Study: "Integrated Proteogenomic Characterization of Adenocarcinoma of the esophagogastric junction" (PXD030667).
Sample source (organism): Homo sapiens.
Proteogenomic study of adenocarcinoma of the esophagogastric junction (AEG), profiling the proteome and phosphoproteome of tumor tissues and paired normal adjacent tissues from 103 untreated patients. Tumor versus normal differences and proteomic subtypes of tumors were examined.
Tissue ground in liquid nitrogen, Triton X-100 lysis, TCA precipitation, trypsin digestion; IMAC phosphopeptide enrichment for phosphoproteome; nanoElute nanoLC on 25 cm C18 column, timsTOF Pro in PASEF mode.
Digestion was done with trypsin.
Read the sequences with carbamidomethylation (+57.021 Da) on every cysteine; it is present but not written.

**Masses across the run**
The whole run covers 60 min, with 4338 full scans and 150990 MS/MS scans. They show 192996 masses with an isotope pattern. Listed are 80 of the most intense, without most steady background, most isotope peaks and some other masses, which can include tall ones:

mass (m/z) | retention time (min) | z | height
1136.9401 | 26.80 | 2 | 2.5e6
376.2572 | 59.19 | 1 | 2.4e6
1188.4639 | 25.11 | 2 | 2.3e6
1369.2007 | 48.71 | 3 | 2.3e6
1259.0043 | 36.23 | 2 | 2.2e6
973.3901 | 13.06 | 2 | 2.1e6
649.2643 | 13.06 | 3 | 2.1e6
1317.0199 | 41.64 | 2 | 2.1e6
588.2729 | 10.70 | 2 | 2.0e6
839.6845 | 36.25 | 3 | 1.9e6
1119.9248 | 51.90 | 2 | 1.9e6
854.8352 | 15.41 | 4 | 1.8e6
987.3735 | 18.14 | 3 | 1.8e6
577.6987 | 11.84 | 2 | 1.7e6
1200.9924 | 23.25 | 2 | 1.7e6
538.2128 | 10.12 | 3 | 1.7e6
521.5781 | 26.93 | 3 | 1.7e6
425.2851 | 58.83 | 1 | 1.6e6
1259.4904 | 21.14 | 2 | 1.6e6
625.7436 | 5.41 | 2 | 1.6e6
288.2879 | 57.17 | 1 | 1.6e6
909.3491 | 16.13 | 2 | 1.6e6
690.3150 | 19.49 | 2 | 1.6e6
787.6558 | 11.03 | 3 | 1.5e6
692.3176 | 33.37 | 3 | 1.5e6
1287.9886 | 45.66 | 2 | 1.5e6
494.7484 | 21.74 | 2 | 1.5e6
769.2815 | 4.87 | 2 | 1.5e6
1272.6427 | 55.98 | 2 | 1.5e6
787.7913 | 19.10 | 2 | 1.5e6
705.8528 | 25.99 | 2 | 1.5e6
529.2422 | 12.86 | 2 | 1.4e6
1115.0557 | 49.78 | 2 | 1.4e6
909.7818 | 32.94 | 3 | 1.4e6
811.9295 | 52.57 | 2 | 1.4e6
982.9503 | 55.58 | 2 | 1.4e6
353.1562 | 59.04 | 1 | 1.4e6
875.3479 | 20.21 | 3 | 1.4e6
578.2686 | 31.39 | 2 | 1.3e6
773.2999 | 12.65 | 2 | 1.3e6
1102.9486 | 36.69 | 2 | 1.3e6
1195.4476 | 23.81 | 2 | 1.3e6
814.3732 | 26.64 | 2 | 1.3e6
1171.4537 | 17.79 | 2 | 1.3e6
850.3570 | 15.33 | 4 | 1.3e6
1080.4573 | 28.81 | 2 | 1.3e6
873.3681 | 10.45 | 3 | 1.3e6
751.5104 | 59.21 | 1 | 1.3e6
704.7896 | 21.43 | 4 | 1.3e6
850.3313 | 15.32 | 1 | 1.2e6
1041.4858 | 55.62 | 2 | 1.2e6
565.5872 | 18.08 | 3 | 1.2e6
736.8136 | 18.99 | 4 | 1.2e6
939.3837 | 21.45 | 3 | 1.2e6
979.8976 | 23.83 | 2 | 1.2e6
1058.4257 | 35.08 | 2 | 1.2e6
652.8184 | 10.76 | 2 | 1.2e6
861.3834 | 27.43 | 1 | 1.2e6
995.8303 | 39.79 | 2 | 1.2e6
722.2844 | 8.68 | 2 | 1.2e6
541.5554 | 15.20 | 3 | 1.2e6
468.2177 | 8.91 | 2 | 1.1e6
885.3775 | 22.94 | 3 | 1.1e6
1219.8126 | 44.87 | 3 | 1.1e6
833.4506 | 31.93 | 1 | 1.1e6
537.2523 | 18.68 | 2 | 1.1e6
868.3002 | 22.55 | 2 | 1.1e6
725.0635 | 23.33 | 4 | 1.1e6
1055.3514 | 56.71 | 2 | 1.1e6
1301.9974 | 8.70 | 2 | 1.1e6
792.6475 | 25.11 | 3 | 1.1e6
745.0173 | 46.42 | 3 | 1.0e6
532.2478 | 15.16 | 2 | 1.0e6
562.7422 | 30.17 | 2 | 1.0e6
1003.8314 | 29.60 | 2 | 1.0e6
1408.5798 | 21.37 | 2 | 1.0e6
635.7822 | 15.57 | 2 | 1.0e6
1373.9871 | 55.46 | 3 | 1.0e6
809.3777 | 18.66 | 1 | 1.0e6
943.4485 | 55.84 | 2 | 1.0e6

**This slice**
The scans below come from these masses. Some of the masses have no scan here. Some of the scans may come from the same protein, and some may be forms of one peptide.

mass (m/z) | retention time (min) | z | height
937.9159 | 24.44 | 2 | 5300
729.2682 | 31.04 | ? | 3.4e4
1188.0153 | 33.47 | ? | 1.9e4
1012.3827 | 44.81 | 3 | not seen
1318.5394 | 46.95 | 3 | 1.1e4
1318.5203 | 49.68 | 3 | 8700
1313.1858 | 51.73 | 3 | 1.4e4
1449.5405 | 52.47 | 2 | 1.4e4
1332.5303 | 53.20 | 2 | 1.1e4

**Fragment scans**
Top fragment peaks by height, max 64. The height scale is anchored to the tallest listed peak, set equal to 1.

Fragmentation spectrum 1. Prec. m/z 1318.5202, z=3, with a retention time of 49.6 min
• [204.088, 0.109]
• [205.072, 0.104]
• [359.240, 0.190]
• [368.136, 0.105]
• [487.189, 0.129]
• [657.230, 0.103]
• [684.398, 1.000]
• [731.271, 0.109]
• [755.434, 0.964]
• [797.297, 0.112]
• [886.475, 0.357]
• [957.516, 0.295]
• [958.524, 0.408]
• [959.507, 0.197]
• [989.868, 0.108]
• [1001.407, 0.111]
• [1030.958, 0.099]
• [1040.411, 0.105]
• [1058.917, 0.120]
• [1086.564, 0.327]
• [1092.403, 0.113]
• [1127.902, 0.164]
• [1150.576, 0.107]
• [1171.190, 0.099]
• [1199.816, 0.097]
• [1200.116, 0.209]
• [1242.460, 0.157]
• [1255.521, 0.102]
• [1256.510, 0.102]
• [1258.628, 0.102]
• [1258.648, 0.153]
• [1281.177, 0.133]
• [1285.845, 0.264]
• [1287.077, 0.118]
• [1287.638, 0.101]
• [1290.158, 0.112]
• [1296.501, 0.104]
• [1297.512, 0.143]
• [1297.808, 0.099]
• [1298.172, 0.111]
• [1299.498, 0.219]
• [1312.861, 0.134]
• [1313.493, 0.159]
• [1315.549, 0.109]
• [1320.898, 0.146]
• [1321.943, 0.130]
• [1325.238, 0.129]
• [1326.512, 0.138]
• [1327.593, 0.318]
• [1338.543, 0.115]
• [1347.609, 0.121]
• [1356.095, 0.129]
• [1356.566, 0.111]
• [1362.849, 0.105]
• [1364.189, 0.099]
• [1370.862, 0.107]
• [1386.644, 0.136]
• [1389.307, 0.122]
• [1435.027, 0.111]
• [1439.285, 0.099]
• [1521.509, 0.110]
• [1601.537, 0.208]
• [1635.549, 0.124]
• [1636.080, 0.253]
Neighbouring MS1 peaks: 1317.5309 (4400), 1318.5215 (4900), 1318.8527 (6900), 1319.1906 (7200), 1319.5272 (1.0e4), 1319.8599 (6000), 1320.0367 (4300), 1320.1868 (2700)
Assigned peaks: 684.398 [y6] | 755.434 [y7] | 886.475 [y8] | 1086.564 [y10] | 957.516 [y9] | 1285.845 [precursor-H3PO4^3+] | 359.240 [y3] | 1258.648 [y12] | 1312.861 [precursor-NH3^3+] | 1635.549 [b29^2+] | 1256.510 [b11-H3PO4]
Match: IDEPST(+79.97)PYHSM(+15.99)M(+15.99)GDDEDACSDTEATEAMAPDILAR
Estimated probability: 0.15
Other contenders: IDEPSTPYHSM(+15.99)M(+15.99)GDDEDACS(+79.97)DTEATEAMAPDILAR (0.15); IDEPS(+79.97)TPYHSM(+15.99)M(+15.99)GDDEDACSDTEATEAMAPDILAR (0.10); IDEPSTPYHSM(+15.99)M(+15.99)GDDEDACSDT(+79.97)EATEAMAPDILAR (0.10)
These differ only in where the modification sits.
Source protein: Protein phosphatase inhibitor 2 (PPP1R2, P41236), if the peptide is right

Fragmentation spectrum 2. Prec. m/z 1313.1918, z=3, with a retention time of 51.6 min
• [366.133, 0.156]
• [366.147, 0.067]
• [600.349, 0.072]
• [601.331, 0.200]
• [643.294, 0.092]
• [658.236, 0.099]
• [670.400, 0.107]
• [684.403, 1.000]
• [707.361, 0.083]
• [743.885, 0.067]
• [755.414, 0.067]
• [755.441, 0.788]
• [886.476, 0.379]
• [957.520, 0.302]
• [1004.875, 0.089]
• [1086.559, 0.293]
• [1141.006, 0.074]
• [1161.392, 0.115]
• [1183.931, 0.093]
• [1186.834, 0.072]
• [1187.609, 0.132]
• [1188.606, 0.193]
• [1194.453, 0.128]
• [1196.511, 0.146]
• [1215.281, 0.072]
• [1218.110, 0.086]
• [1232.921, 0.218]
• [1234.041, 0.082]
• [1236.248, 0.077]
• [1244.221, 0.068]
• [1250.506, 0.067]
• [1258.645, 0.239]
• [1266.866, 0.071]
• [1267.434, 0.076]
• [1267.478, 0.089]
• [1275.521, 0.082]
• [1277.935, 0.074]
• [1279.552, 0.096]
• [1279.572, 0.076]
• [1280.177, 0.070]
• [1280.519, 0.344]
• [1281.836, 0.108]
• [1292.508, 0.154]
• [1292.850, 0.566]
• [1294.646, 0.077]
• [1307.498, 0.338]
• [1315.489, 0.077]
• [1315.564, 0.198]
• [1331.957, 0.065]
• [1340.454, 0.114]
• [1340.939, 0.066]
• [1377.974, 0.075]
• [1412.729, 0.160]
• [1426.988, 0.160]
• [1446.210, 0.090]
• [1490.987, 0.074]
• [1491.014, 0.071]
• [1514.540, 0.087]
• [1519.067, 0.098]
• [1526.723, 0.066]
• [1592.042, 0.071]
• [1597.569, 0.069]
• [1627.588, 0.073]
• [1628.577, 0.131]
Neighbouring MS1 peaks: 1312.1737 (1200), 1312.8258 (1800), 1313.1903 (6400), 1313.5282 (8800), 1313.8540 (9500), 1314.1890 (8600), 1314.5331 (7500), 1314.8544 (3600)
Assigned peaks: 684.403 [y6] | 755.441 [y7] | 886.476 [y8] | 1280.519 [precursor-H3PO4^3+] | 1307.498 [precursor-NH3^3+] | 957.520 [y9] | 1086.559 [y10] | 1258.645 [y12] | 1188.606 [y11 isotope] | 1292.508 [y24^2+] | 1187.609 [y11] | 1340.454 [b23^2+] | 643.294 [b6] | 1627.588 [b29^2+] | 1491.014 [b26^2+] | 1592.042 [b28^2+]
Match: IDEPSTPYHS(+79.97)M(+15.99)MGDDEDACSDTEATEAMAPDILAR
Estimated probability: 0.30
Other contenders: IDEPSTPYHSM(+15.99)MGDDEDACS(+79.97)DTEATEAMAPDILAR (0.20); IDEPST(+79.97)PYHSM(+15.99)MGDDEDACSDTEATEAMAPDILAR (0.10); IDEPSTPY(+79.97)HSM(+15.99)MGDDEDACSDTEATEAMAPDILAR (0.10)
These differ only in where the modification sits.
Source protein: Protein phosphatase inhibitor 2 (PPP1R2, P41236), if the peptide is right

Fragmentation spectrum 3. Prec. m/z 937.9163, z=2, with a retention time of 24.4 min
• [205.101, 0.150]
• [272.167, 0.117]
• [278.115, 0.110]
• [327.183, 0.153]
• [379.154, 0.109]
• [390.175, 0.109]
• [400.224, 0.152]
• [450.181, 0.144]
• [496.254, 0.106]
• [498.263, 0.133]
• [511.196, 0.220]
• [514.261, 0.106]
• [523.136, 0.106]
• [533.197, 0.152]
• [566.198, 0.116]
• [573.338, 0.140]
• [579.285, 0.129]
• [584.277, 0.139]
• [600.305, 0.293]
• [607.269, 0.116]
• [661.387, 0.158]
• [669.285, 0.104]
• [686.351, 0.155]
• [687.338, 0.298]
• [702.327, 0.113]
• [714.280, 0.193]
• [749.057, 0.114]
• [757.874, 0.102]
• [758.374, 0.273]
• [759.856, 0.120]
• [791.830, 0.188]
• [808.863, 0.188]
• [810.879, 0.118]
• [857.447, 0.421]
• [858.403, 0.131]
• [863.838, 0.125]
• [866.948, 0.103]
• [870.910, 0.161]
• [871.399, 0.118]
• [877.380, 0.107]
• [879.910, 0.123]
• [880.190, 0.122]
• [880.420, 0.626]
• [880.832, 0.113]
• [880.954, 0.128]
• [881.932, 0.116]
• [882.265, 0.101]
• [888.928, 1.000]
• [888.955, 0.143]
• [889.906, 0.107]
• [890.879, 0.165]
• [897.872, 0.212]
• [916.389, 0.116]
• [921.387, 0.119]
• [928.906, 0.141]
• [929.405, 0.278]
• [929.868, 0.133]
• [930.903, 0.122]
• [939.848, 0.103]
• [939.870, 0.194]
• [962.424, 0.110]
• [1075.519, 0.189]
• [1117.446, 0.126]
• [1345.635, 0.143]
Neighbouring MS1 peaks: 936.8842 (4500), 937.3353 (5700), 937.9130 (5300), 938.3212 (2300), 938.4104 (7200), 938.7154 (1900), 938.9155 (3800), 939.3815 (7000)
Assigned peaks: 888.928 [precursor-H3PO4^2+] | 857.447 [y8] | 687.338 [y6] | 600.305 [y5] | 929.405 [precursor-NH3^2+] | 758.374 [y7] | 714.280 [y13-NH3^2+] | 1075.519 [y10] | 400.224 [y3] | 928.906 [precursor-H2O^2+] | 1117.446 [b10] | 272.167 [y2] | 702.327 [b7-H3PO4] | 514.261 [b5-H2O]
Match: NKTSTTS(+79.97)SMVASAEQPR
Estimated probability: 0.35
Other contenders: NKTS(+79.97)TTSSMVASAEQPR (0.30); NKTST(+79.97)TSSMVASAEQPR (0.15); NKT(+79.97)STTSSMVASAEQPR (0.05)
These differ only in where the modification sits.
Source protein: Protein phosphatase inhibitor 2 (PPP1R2, P41236) (or a close relative)

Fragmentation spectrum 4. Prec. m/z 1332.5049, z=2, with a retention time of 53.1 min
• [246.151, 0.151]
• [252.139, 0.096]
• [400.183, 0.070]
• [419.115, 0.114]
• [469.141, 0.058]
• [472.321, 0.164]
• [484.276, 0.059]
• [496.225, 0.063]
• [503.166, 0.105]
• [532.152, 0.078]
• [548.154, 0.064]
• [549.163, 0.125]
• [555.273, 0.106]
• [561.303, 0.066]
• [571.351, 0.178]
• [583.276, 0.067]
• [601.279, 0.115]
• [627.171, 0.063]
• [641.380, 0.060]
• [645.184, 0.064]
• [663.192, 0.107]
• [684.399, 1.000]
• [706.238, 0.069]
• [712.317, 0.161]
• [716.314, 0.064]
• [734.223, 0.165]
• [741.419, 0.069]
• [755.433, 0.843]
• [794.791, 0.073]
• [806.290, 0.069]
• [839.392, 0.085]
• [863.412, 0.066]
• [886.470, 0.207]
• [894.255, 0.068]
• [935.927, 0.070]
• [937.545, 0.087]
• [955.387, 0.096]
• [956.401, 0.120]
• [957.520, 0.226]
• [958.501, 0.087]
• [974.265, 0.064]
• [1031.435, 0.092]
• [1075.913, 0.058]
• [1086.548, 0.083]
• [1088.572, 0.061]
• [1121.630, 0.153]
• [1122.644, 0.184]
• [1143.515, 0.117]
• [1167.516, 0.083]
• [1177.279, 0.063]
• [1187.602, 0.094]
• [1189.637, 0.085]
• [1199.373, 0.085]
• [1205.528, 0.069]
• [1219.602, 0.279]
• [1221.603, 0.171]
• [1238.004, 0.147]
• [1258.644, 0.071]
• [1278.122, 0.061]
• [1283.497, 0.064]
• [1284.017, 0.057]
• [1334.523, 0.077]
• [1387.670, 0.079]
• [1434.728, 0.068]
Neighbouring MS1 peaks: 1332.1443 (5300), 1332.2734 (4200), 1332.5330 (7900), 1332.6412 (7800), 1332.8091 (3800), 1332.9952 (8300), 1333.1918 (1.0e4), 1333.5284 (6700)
Assigned peaks: 684.399 [y6] | 755.433 [y7] | 957.520 [y9] | 886.470 [y8] | 734.223 [b7] | 472.321 [y4] | 246.151 [y2] | 419.115 [b4] | 663.192 [b6] | 1187.602 [y11] | 1086.548 [y10] | 1387.670 [y13] | 1258.644 [y12] | 894.255 [b8] | 1283.497 [precursor-H3PO4^2+] | 548.154 [b5] | 645.184 [b6-H2O]
Match: MGDDEDACS(+79.97)DTEATEAMAPDILAR
Estimated probability: 0.65
Other contenders: MGDDEDACSDT(+79.97)EATEAMAPDILAR (0.30)
These differ only in where the modification sits.
Source protein: Protein phosphatase inhibitor 2 (PPP1R2, P41236)

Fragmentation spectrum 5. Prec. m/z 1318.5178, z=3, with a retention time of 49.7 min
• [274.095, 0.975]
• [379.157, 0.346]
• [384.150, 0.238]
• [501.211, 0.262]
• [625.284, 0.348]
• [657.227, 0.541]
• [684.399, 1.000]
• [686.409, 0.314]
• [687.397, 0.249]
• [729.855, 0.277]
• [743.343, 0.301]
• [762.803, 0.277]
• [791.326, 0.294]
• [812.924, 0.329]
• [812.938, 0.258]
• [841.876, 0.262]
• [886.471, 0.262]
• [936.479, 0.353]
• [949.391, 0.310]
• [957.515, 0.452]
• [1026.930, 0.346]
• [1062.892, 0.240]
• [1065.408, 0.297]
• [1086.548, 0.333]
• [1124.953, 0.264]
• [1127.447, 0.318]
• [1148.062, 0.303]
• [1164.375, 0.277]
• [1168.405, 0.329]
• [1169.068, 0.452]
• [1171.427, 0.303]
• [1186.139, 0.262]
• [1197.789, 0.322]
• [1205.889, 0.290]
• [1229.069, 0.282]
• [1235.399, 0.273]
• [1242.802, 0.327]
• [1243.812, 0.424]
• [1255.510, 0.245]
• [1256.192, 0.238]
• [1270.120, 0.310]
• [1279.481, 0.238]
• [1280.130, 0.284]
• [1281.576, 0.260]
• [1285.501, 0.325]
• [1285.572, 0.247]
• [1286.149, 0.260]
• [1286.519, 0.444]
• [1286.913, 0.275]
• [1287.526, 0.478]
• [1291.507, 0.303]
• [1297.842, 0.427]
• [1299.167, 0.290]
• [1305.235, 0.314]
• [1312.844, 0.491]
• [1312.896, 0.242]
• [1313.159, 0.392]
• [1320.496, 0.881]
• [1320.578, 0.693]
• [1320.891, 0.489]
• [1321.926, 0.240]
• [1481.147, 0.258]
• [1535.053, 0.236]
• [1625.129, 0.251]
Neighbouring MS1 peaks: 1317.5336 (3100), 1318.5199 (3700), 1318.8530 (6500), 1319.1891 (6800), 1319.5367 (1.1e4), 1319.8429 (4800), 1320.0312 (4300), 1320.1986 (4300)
Assigned peaks: 684.399 [y6] | 1312.844 [precursor-NH3^3+] | 957.515 [y9] | 625.284 [b6-H3PO4] | 1086.548 [y10] | 1291.507 [y24-H2O^2+] | 886.471 [y8]
Match: IDEPS(+79.97)TPYHSM(+15.99)M(+15.99)GDDEDACSDTEATEAMAPDILAR
Estimated probability: 0.15
Other contenders: IDEPST(+79.97)PYHSM(+15.99)M(+15.99)GDDEDACSDTEATEAMAPDILAR (0.10); IDEPSTPYHSM(+15.99)M(+15.99)GDDEDACS(+79.97)DTEATEAMAPDILAR (0.10); IDEPSTPYHS(+79.97)M(+15.99)M(+15.99)GDDEDACSDTEATEAMAPDILAR (0.05)
These differ only in where the modification sits.
Source protein: Protein phosphatase inhibitor 2 (PPP1R2, P41236), if the peptide is right

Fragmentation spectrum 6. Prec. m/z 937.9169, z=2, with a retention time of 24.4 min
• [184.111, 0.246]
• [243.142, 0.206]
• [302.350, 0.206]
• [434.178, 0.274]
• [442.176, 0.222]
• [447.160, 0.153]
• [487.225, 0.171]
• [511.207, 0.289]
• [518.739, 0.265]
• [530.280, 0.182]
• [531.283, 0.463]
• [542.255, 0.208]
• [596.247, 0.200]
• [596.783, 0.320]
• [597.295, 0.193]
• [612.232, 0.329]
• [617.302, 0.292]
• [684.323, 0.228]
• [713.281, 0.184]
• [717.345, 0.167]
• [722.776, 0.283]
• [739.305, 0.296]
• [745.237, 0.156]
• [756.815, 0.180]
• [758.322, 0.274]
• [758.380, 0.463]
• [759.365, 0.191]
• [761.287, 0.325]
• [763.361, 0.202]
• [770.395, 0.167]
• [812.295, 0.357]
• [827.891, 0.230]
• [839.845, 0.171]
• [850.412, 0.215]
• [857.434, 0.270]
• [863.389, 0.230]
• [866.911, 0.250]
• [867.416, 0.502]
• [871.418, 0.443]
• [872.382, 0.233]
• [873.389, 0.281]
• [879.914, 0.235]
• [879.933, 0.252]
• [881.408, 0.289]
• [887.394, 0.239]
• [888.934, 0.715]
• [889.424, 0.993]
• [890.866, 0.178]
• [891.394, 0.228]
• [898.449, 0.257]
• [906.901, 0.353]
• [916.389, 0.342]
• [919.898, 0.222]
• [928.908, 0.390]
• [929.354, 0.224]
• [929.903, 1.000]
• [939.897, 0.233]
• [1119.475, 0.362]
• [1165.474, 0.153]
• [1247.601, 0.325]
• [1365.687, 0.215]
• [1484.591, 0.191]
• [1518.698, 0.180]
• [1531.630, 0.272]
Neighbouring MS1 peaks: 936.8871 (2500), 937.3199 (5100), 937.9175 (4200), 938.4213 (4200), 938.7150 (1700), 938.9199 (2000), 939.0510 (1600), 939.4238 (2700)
Assigned peaks: 888.934 [precursor-H3PO4^2+] | 758.380 [y7] | 928.908 [precursor-H2O^2+] | 612.232 [b5] | 1531.630 [y14] | 857.434 [y8] | 872.382 [y16-NH3^2+] | 243.142 [b2] | 713.281 [b6]
Match: NKTS(+79.97)TTSSMVASAEQPR
Estimated probability: 0.40
Other contenders: NKTST(+79.97)TSSMVASAEQPR (0.15); NKTSTTSS(+79.97)MVASAEQPR (0.15); NKTSTTS(+79.97)SMVASAEQPR (0.10)
These differ only in where the modification sits.
Source protein: Protein phosphatase inhibitor 2 (PPP1R2, P41236) (or a close relative), if the peptide is right

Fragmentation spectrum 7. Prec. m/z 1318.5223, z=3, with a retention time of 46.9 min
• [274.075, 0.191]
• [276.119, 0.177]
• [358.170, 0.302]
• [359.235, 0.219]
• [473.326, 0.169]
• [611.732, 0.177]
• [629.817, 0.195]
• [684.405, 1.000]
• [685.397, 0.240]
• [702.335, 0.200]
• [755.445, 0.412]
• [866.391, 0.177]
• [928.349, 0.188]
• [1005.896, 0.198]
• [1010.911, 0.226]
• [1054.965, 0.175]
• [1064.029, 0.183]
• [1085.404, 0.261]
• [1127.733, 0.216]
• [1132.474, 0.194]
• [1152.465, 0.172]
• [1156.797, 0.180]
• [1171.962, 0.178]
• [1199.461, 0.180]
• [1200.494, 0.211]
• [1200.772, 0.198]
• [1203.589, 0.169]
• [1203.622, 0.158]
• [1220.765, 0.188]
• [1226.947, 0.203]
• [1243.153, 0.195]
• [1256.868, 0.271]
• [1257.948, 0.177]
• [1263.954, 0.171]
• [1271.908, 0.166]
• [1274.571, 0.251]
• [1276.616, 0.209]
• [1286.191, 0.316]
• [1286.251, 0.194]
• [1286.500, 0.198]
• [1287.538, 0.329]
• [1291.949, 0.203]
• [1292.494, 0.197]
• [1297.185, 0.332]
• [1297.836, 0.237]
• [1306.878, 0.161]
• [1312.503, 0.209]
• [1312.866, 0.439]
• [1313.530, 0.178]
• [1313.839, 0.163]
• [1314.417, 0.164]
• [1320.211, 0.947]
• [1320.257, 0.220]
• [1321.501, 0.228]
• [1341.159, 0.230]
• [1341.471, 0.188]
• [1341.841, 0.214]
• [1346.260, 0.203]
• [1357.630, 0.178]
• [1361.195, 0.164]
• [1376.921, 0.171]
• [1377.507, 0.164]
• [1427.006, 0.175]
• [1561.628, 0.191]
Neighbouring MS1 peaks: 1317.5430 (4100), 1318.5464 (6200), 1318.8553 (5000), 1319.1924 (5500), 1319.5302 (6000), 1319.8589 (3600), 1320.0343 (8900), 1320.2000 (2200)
Assigned peaks: 684.405 [y6] | 755.445 [y7] | 359.235 [y3] | 1312.503 [precursor-H2O^3+] | 1226.947 [b22-H3PO4^2+] | 702.335 [y13^2+] | 1203.589 [y11] | 1377.507 [b25-H3PO4^2+]
Match: IDEPST(+79.97)PYHSM(+15.99)MGDDEDACSDTEATEAM(+15.99)APDILAR
Estimated probability: 0.20
Other contenders: IDEPS(+79.97)TPYHSM(+15.99)MGDDEDACSDTEATEAM(+15.99)APDILAR (0.15); IDEPSTPYHS(+79.97)M(+15.99)MGDDEDACSDTEATEAM(+15.99)APDILAR (0.05); IDEPSTPYHS(+79.97)MM(+15.99)GDDEDACSDTEATEAM(+15.99)APDILAR (0.05)
These differ only in where the modification sits.
Source protein: Protein phosphatase inhibitor 2 (PPP1R2, P41236), if the peptide is right

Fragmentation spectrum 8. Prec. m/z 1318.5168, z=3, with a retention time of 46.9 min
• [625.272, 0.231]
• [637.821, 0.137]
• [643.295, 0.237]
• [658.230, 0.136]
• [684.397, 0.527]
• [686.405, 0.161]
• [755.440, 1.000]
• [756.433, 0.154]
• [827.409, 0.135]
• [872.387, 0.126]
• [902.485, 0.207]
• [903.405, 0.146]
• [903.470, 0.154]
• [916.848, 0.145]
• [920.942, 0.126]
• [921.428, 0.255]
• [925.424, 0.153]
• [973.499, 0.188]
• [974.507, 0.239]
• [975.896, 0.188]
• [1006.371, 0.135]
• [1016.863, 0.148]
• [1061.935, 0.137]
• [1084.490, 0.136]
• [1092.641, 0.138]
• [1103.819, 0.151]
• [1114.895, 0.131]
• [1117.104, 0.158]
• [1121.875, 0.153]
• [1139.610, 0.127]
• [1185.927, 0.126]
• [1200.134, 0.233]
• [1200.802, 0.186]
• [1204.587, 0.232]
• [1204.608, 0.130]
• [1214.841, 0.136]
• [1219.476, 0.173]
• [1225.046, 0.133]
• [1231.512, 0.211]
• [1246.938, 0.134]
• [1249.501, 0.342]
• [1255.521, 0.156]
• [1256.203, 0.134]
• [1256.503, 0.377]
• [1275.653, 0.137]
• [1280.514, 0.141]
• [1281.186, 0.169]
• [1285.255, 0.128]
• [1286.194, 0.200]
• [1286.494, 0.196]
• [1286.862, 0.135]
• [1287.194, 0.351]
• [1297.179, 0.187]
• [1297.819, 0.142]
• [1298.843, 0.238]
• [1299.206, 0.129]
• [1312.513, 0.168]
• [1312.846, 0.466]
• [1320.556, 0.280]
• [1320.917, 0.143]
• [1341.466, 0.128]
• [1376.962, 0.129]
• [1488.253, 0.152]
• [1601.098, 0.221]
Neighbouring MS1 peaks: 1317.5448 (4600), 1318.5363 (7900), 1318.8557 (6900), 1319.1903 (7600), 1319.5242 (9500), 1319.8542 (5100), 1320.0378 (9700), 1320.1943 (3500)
Assigned peaks: 755.440 [y7] | 684.397 [y6] | 1312.846 [precursor-NH3^3+] | 643.295 [b6] | 625.272 [b6-H2O] | 902.485 [y8] | 973.499 [y9] | 1297.179 [precursor-CH4SO^3+] | 1312.513 [precursor-H2O^3+] | 903.405 [b8]
Match: IDEPSTPYHSMM(+15.99)GDDEDACSDTEAT(+79.97)EAM(+15.99)APDILAR
Estimated probability: 0.15
Other contenders: IDEPSTPYHSM(+15.99)MGDDEDACS(+79.97)DTEATEAM(+15.99)APDILAR (0.15); IDEPSTPYHSMM(+15.99)GDDEDACS(+79.97)DTEATEAM(+15.99)APDILAR (0.10); IDEPSTPYHS(+79.97)MM(+15.99)GDDEDACSDTEATEAM(+15.99)APDILAR (0.10)
These differ only in where the modification sits.
Source protein: Protein phosphatase inhibitor 2 (PPP1R2, P41236), if the peptide is right

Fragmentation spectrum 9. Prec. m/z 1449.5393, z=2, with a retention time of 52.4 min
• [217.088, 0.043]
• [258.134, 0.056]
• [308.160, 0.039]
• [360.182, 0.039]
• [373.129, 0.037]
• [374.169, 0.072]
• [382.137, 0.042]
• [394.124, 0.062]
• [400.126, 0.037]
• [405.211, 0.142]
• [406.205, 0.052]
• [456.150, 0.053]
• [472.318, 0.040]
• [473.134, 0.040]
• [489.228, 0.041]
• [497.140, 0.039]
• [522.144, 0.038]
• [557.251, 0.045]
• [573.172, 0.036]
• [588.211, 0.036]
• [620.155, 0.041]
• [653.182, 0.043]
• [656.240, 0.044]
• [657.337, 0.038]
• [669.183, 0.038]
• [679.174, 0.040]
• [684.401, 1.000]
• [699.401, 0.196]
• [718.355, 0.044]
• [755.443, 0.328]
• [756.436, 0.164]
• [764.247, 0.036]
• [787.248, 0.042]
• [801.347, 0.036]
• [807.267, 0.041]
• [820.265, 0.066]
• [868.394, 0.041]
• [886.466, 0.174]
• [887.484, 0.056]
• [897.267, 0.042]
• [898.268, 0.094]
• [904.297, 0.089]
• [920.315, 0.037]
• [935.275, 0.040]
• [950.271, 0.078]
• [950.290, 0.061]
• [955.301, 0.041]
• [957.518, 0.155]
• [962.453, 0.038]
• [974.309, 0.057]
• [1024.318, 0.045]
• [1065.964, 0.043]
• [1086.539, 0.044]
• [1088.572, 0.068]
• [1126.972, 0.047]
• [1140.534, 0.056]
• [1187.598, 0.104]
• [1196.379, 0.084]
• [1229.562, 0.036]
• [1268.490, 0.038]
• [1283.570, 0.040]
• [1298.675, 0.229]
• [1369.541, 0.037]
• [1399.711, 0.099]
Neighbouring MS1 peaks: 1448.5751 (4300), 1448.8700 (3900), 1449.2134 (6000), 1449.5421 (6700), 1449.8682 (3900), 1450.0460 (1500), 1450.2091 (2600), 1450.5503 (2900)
Assigned peaks: 684.401 [y6] | 755.443 [y7] | 886.466 [y8] | 957.518 [y9] | 1187.598 [y11] | 904.297 [b9-CH4SO] | 950.290 [b9-H2O] | 1086.539 [y10] | 653.182 [b6] | 897.267 [b8] | 472.318 [y4]
Match: SMM(+15.99)GDDEDACS(+79.97)DTEATEAMAPDILAR
Estimated probability: 0.30
Other contenders: SM(+15.99)MGDDEDACSDT(+79.97)EATEAMAPDILAR (0.30); SM(+15.99)MGDDEDACS(+79.97)DTEATEAMAPDILAR (0.25)
These differ only in where the modification sits.
Source protein: Protein phosphatase inhibitor 2 (PPP1R2, P41236)

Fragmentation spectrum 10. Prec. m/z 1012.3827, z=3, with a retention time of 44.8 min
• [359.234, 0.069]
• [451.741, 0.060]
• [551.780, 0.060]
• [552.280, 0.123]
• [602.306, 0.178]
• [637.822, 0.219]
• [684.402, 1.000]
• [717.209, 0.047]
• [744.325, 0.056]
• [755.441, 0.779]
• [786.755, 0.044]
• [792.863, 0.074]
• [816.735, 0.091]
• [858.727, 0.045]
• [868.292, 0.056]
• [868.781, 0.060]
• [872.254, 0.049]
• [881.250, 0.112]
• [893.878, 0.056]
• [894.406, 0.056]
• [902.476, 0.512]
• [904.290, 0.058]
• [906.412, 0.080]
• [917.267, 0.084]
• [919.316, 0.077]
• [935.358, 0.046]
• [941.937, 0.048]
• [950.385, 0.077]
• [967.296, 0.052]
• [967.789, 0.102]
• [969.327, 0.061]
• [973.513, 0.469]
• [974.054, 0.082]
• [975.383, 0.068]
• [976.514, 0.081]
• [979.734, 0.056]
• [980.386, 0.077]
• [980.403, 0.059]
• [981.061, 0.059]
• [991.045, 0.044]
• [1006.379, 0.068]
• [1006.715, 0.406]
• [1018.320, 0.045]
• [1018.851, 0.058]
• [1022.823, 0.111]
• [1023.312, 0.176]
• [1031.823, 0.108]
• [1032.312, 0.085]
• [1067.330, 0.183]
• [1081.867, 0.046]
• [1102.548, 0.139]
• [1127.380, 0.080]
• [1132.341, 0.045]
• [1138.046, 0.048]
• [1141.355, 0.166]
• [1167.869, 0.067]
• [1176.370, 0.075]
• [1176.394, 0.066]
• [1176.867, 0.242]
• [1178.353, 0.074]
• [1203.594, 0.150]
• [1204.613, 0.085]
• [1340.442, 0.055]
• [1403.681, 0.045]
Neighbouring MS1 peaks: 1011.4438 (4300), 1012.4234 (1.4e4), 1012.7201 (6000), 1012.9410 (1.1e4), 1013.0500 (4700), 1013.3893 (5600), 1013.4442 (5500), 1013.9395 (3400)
Assigned peaks: 684.402 [y6] | 755.441 [y7] | 902.476 [y8] | 973.513 [y9] | 1006.715 [precursor-NH3^3+] | 637.822 [y12^2+] | 1067.330 [b19^2+] | 602.306 [y11^2+] | 1203.594 [y11] | 1102.548 [y10] | 881.250 [b15^2+] | 1022.823 [b18-H2O^2+] | 1031.823 [b18^2+] | 967.789 [b17^2+ isotope] | 816.735 [b14^2+] | 1127.380 [b21-H3PO4^2+] | 1176.370 [b21^2+] | 359.234 [y3] | 1006.379 [precursor-H2O^3+] | 451.741 [y8^2+] | 551.780 [y10^2+] | 893.878 [y16^2+] | 979.734 [precursor-H3PO4^3+] | 967.296 [b17^2+] | 872.254 [b15-H2O^2+] | 1403.681 [y13] | 1018.320 [b9] | 991.045 [precursor-CH4SO^3+]
Match: HSMMGDDEDACS(+79.97)DTEATEAM(+15.99)APDILAR
Estimated probability: 0.60
Other contenders: HS(+79.97)MMGDDEDACSDTEATEAM(+15.99)APDILAR (0.15); HSMMGDDEDACSDT(+79.97)EATEAM(+15.99)APDILAR (0.10)
These differ only in where the modification sits.
Source protein: Protein phosphatase inhibitor 2 (PPP1R2, P41236)

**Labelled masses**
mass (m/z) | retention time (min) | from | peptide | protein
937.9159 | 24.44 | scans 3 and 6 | NKTS(+79.97)TTSSMVASAEQPR (only a guess) | PPP1R2 (or a close relative), if the peptide is right
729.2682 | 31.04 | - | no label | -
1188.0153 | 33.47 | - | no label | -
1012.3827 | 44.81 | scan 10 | HSMMGDDEDACS(+79.97)DTEATEAM(+15.99)APDILAR (site uncertain) | PPP1R2
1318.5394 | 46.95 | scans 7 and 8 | IDEPST(+79.97)PYHSM(+15.99)MGDDEDACSDTEATEAM(+15.99)APDILAR (only a guess) | PPP1R2, if the peptide is right
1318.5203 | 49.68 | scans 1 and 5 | IDEPST(+79.97)PYHSM(+15.99)M(+15.99)GDDEDACSDTEATEAMAPDILAR (only a guess) | PPP1R2, if the peptide is right
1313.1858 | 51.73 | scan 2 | IDEPSTPYHS(+79.97)M(+15.99)MGDDEDACSDTEATEAMAPDILAR (only a guess) | PPP1R2, if the peptide is right
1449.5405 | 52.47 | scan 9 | SMM(+15.99)GDDEDACS(+79.97)DTEATEAMAPDILAR (site uncertain) | PPP1R2
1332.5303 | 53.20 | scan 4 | MGDDEDACS(+79.97)DTEATEAMAPDILAR (site uncertain) | PPP1R2

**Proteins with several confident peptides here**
- Scans 3, 4, 9 and 10: 4 peptides of Protein phosphatase inhibitor 2 (PPP1R2, P41236). These scans cover residues 17-33 and 76-102 of its 205 residues. 1 of the peptides could also come from a close relative. Scans 1, 2, 5, 6, 7 and 8 may belong here too.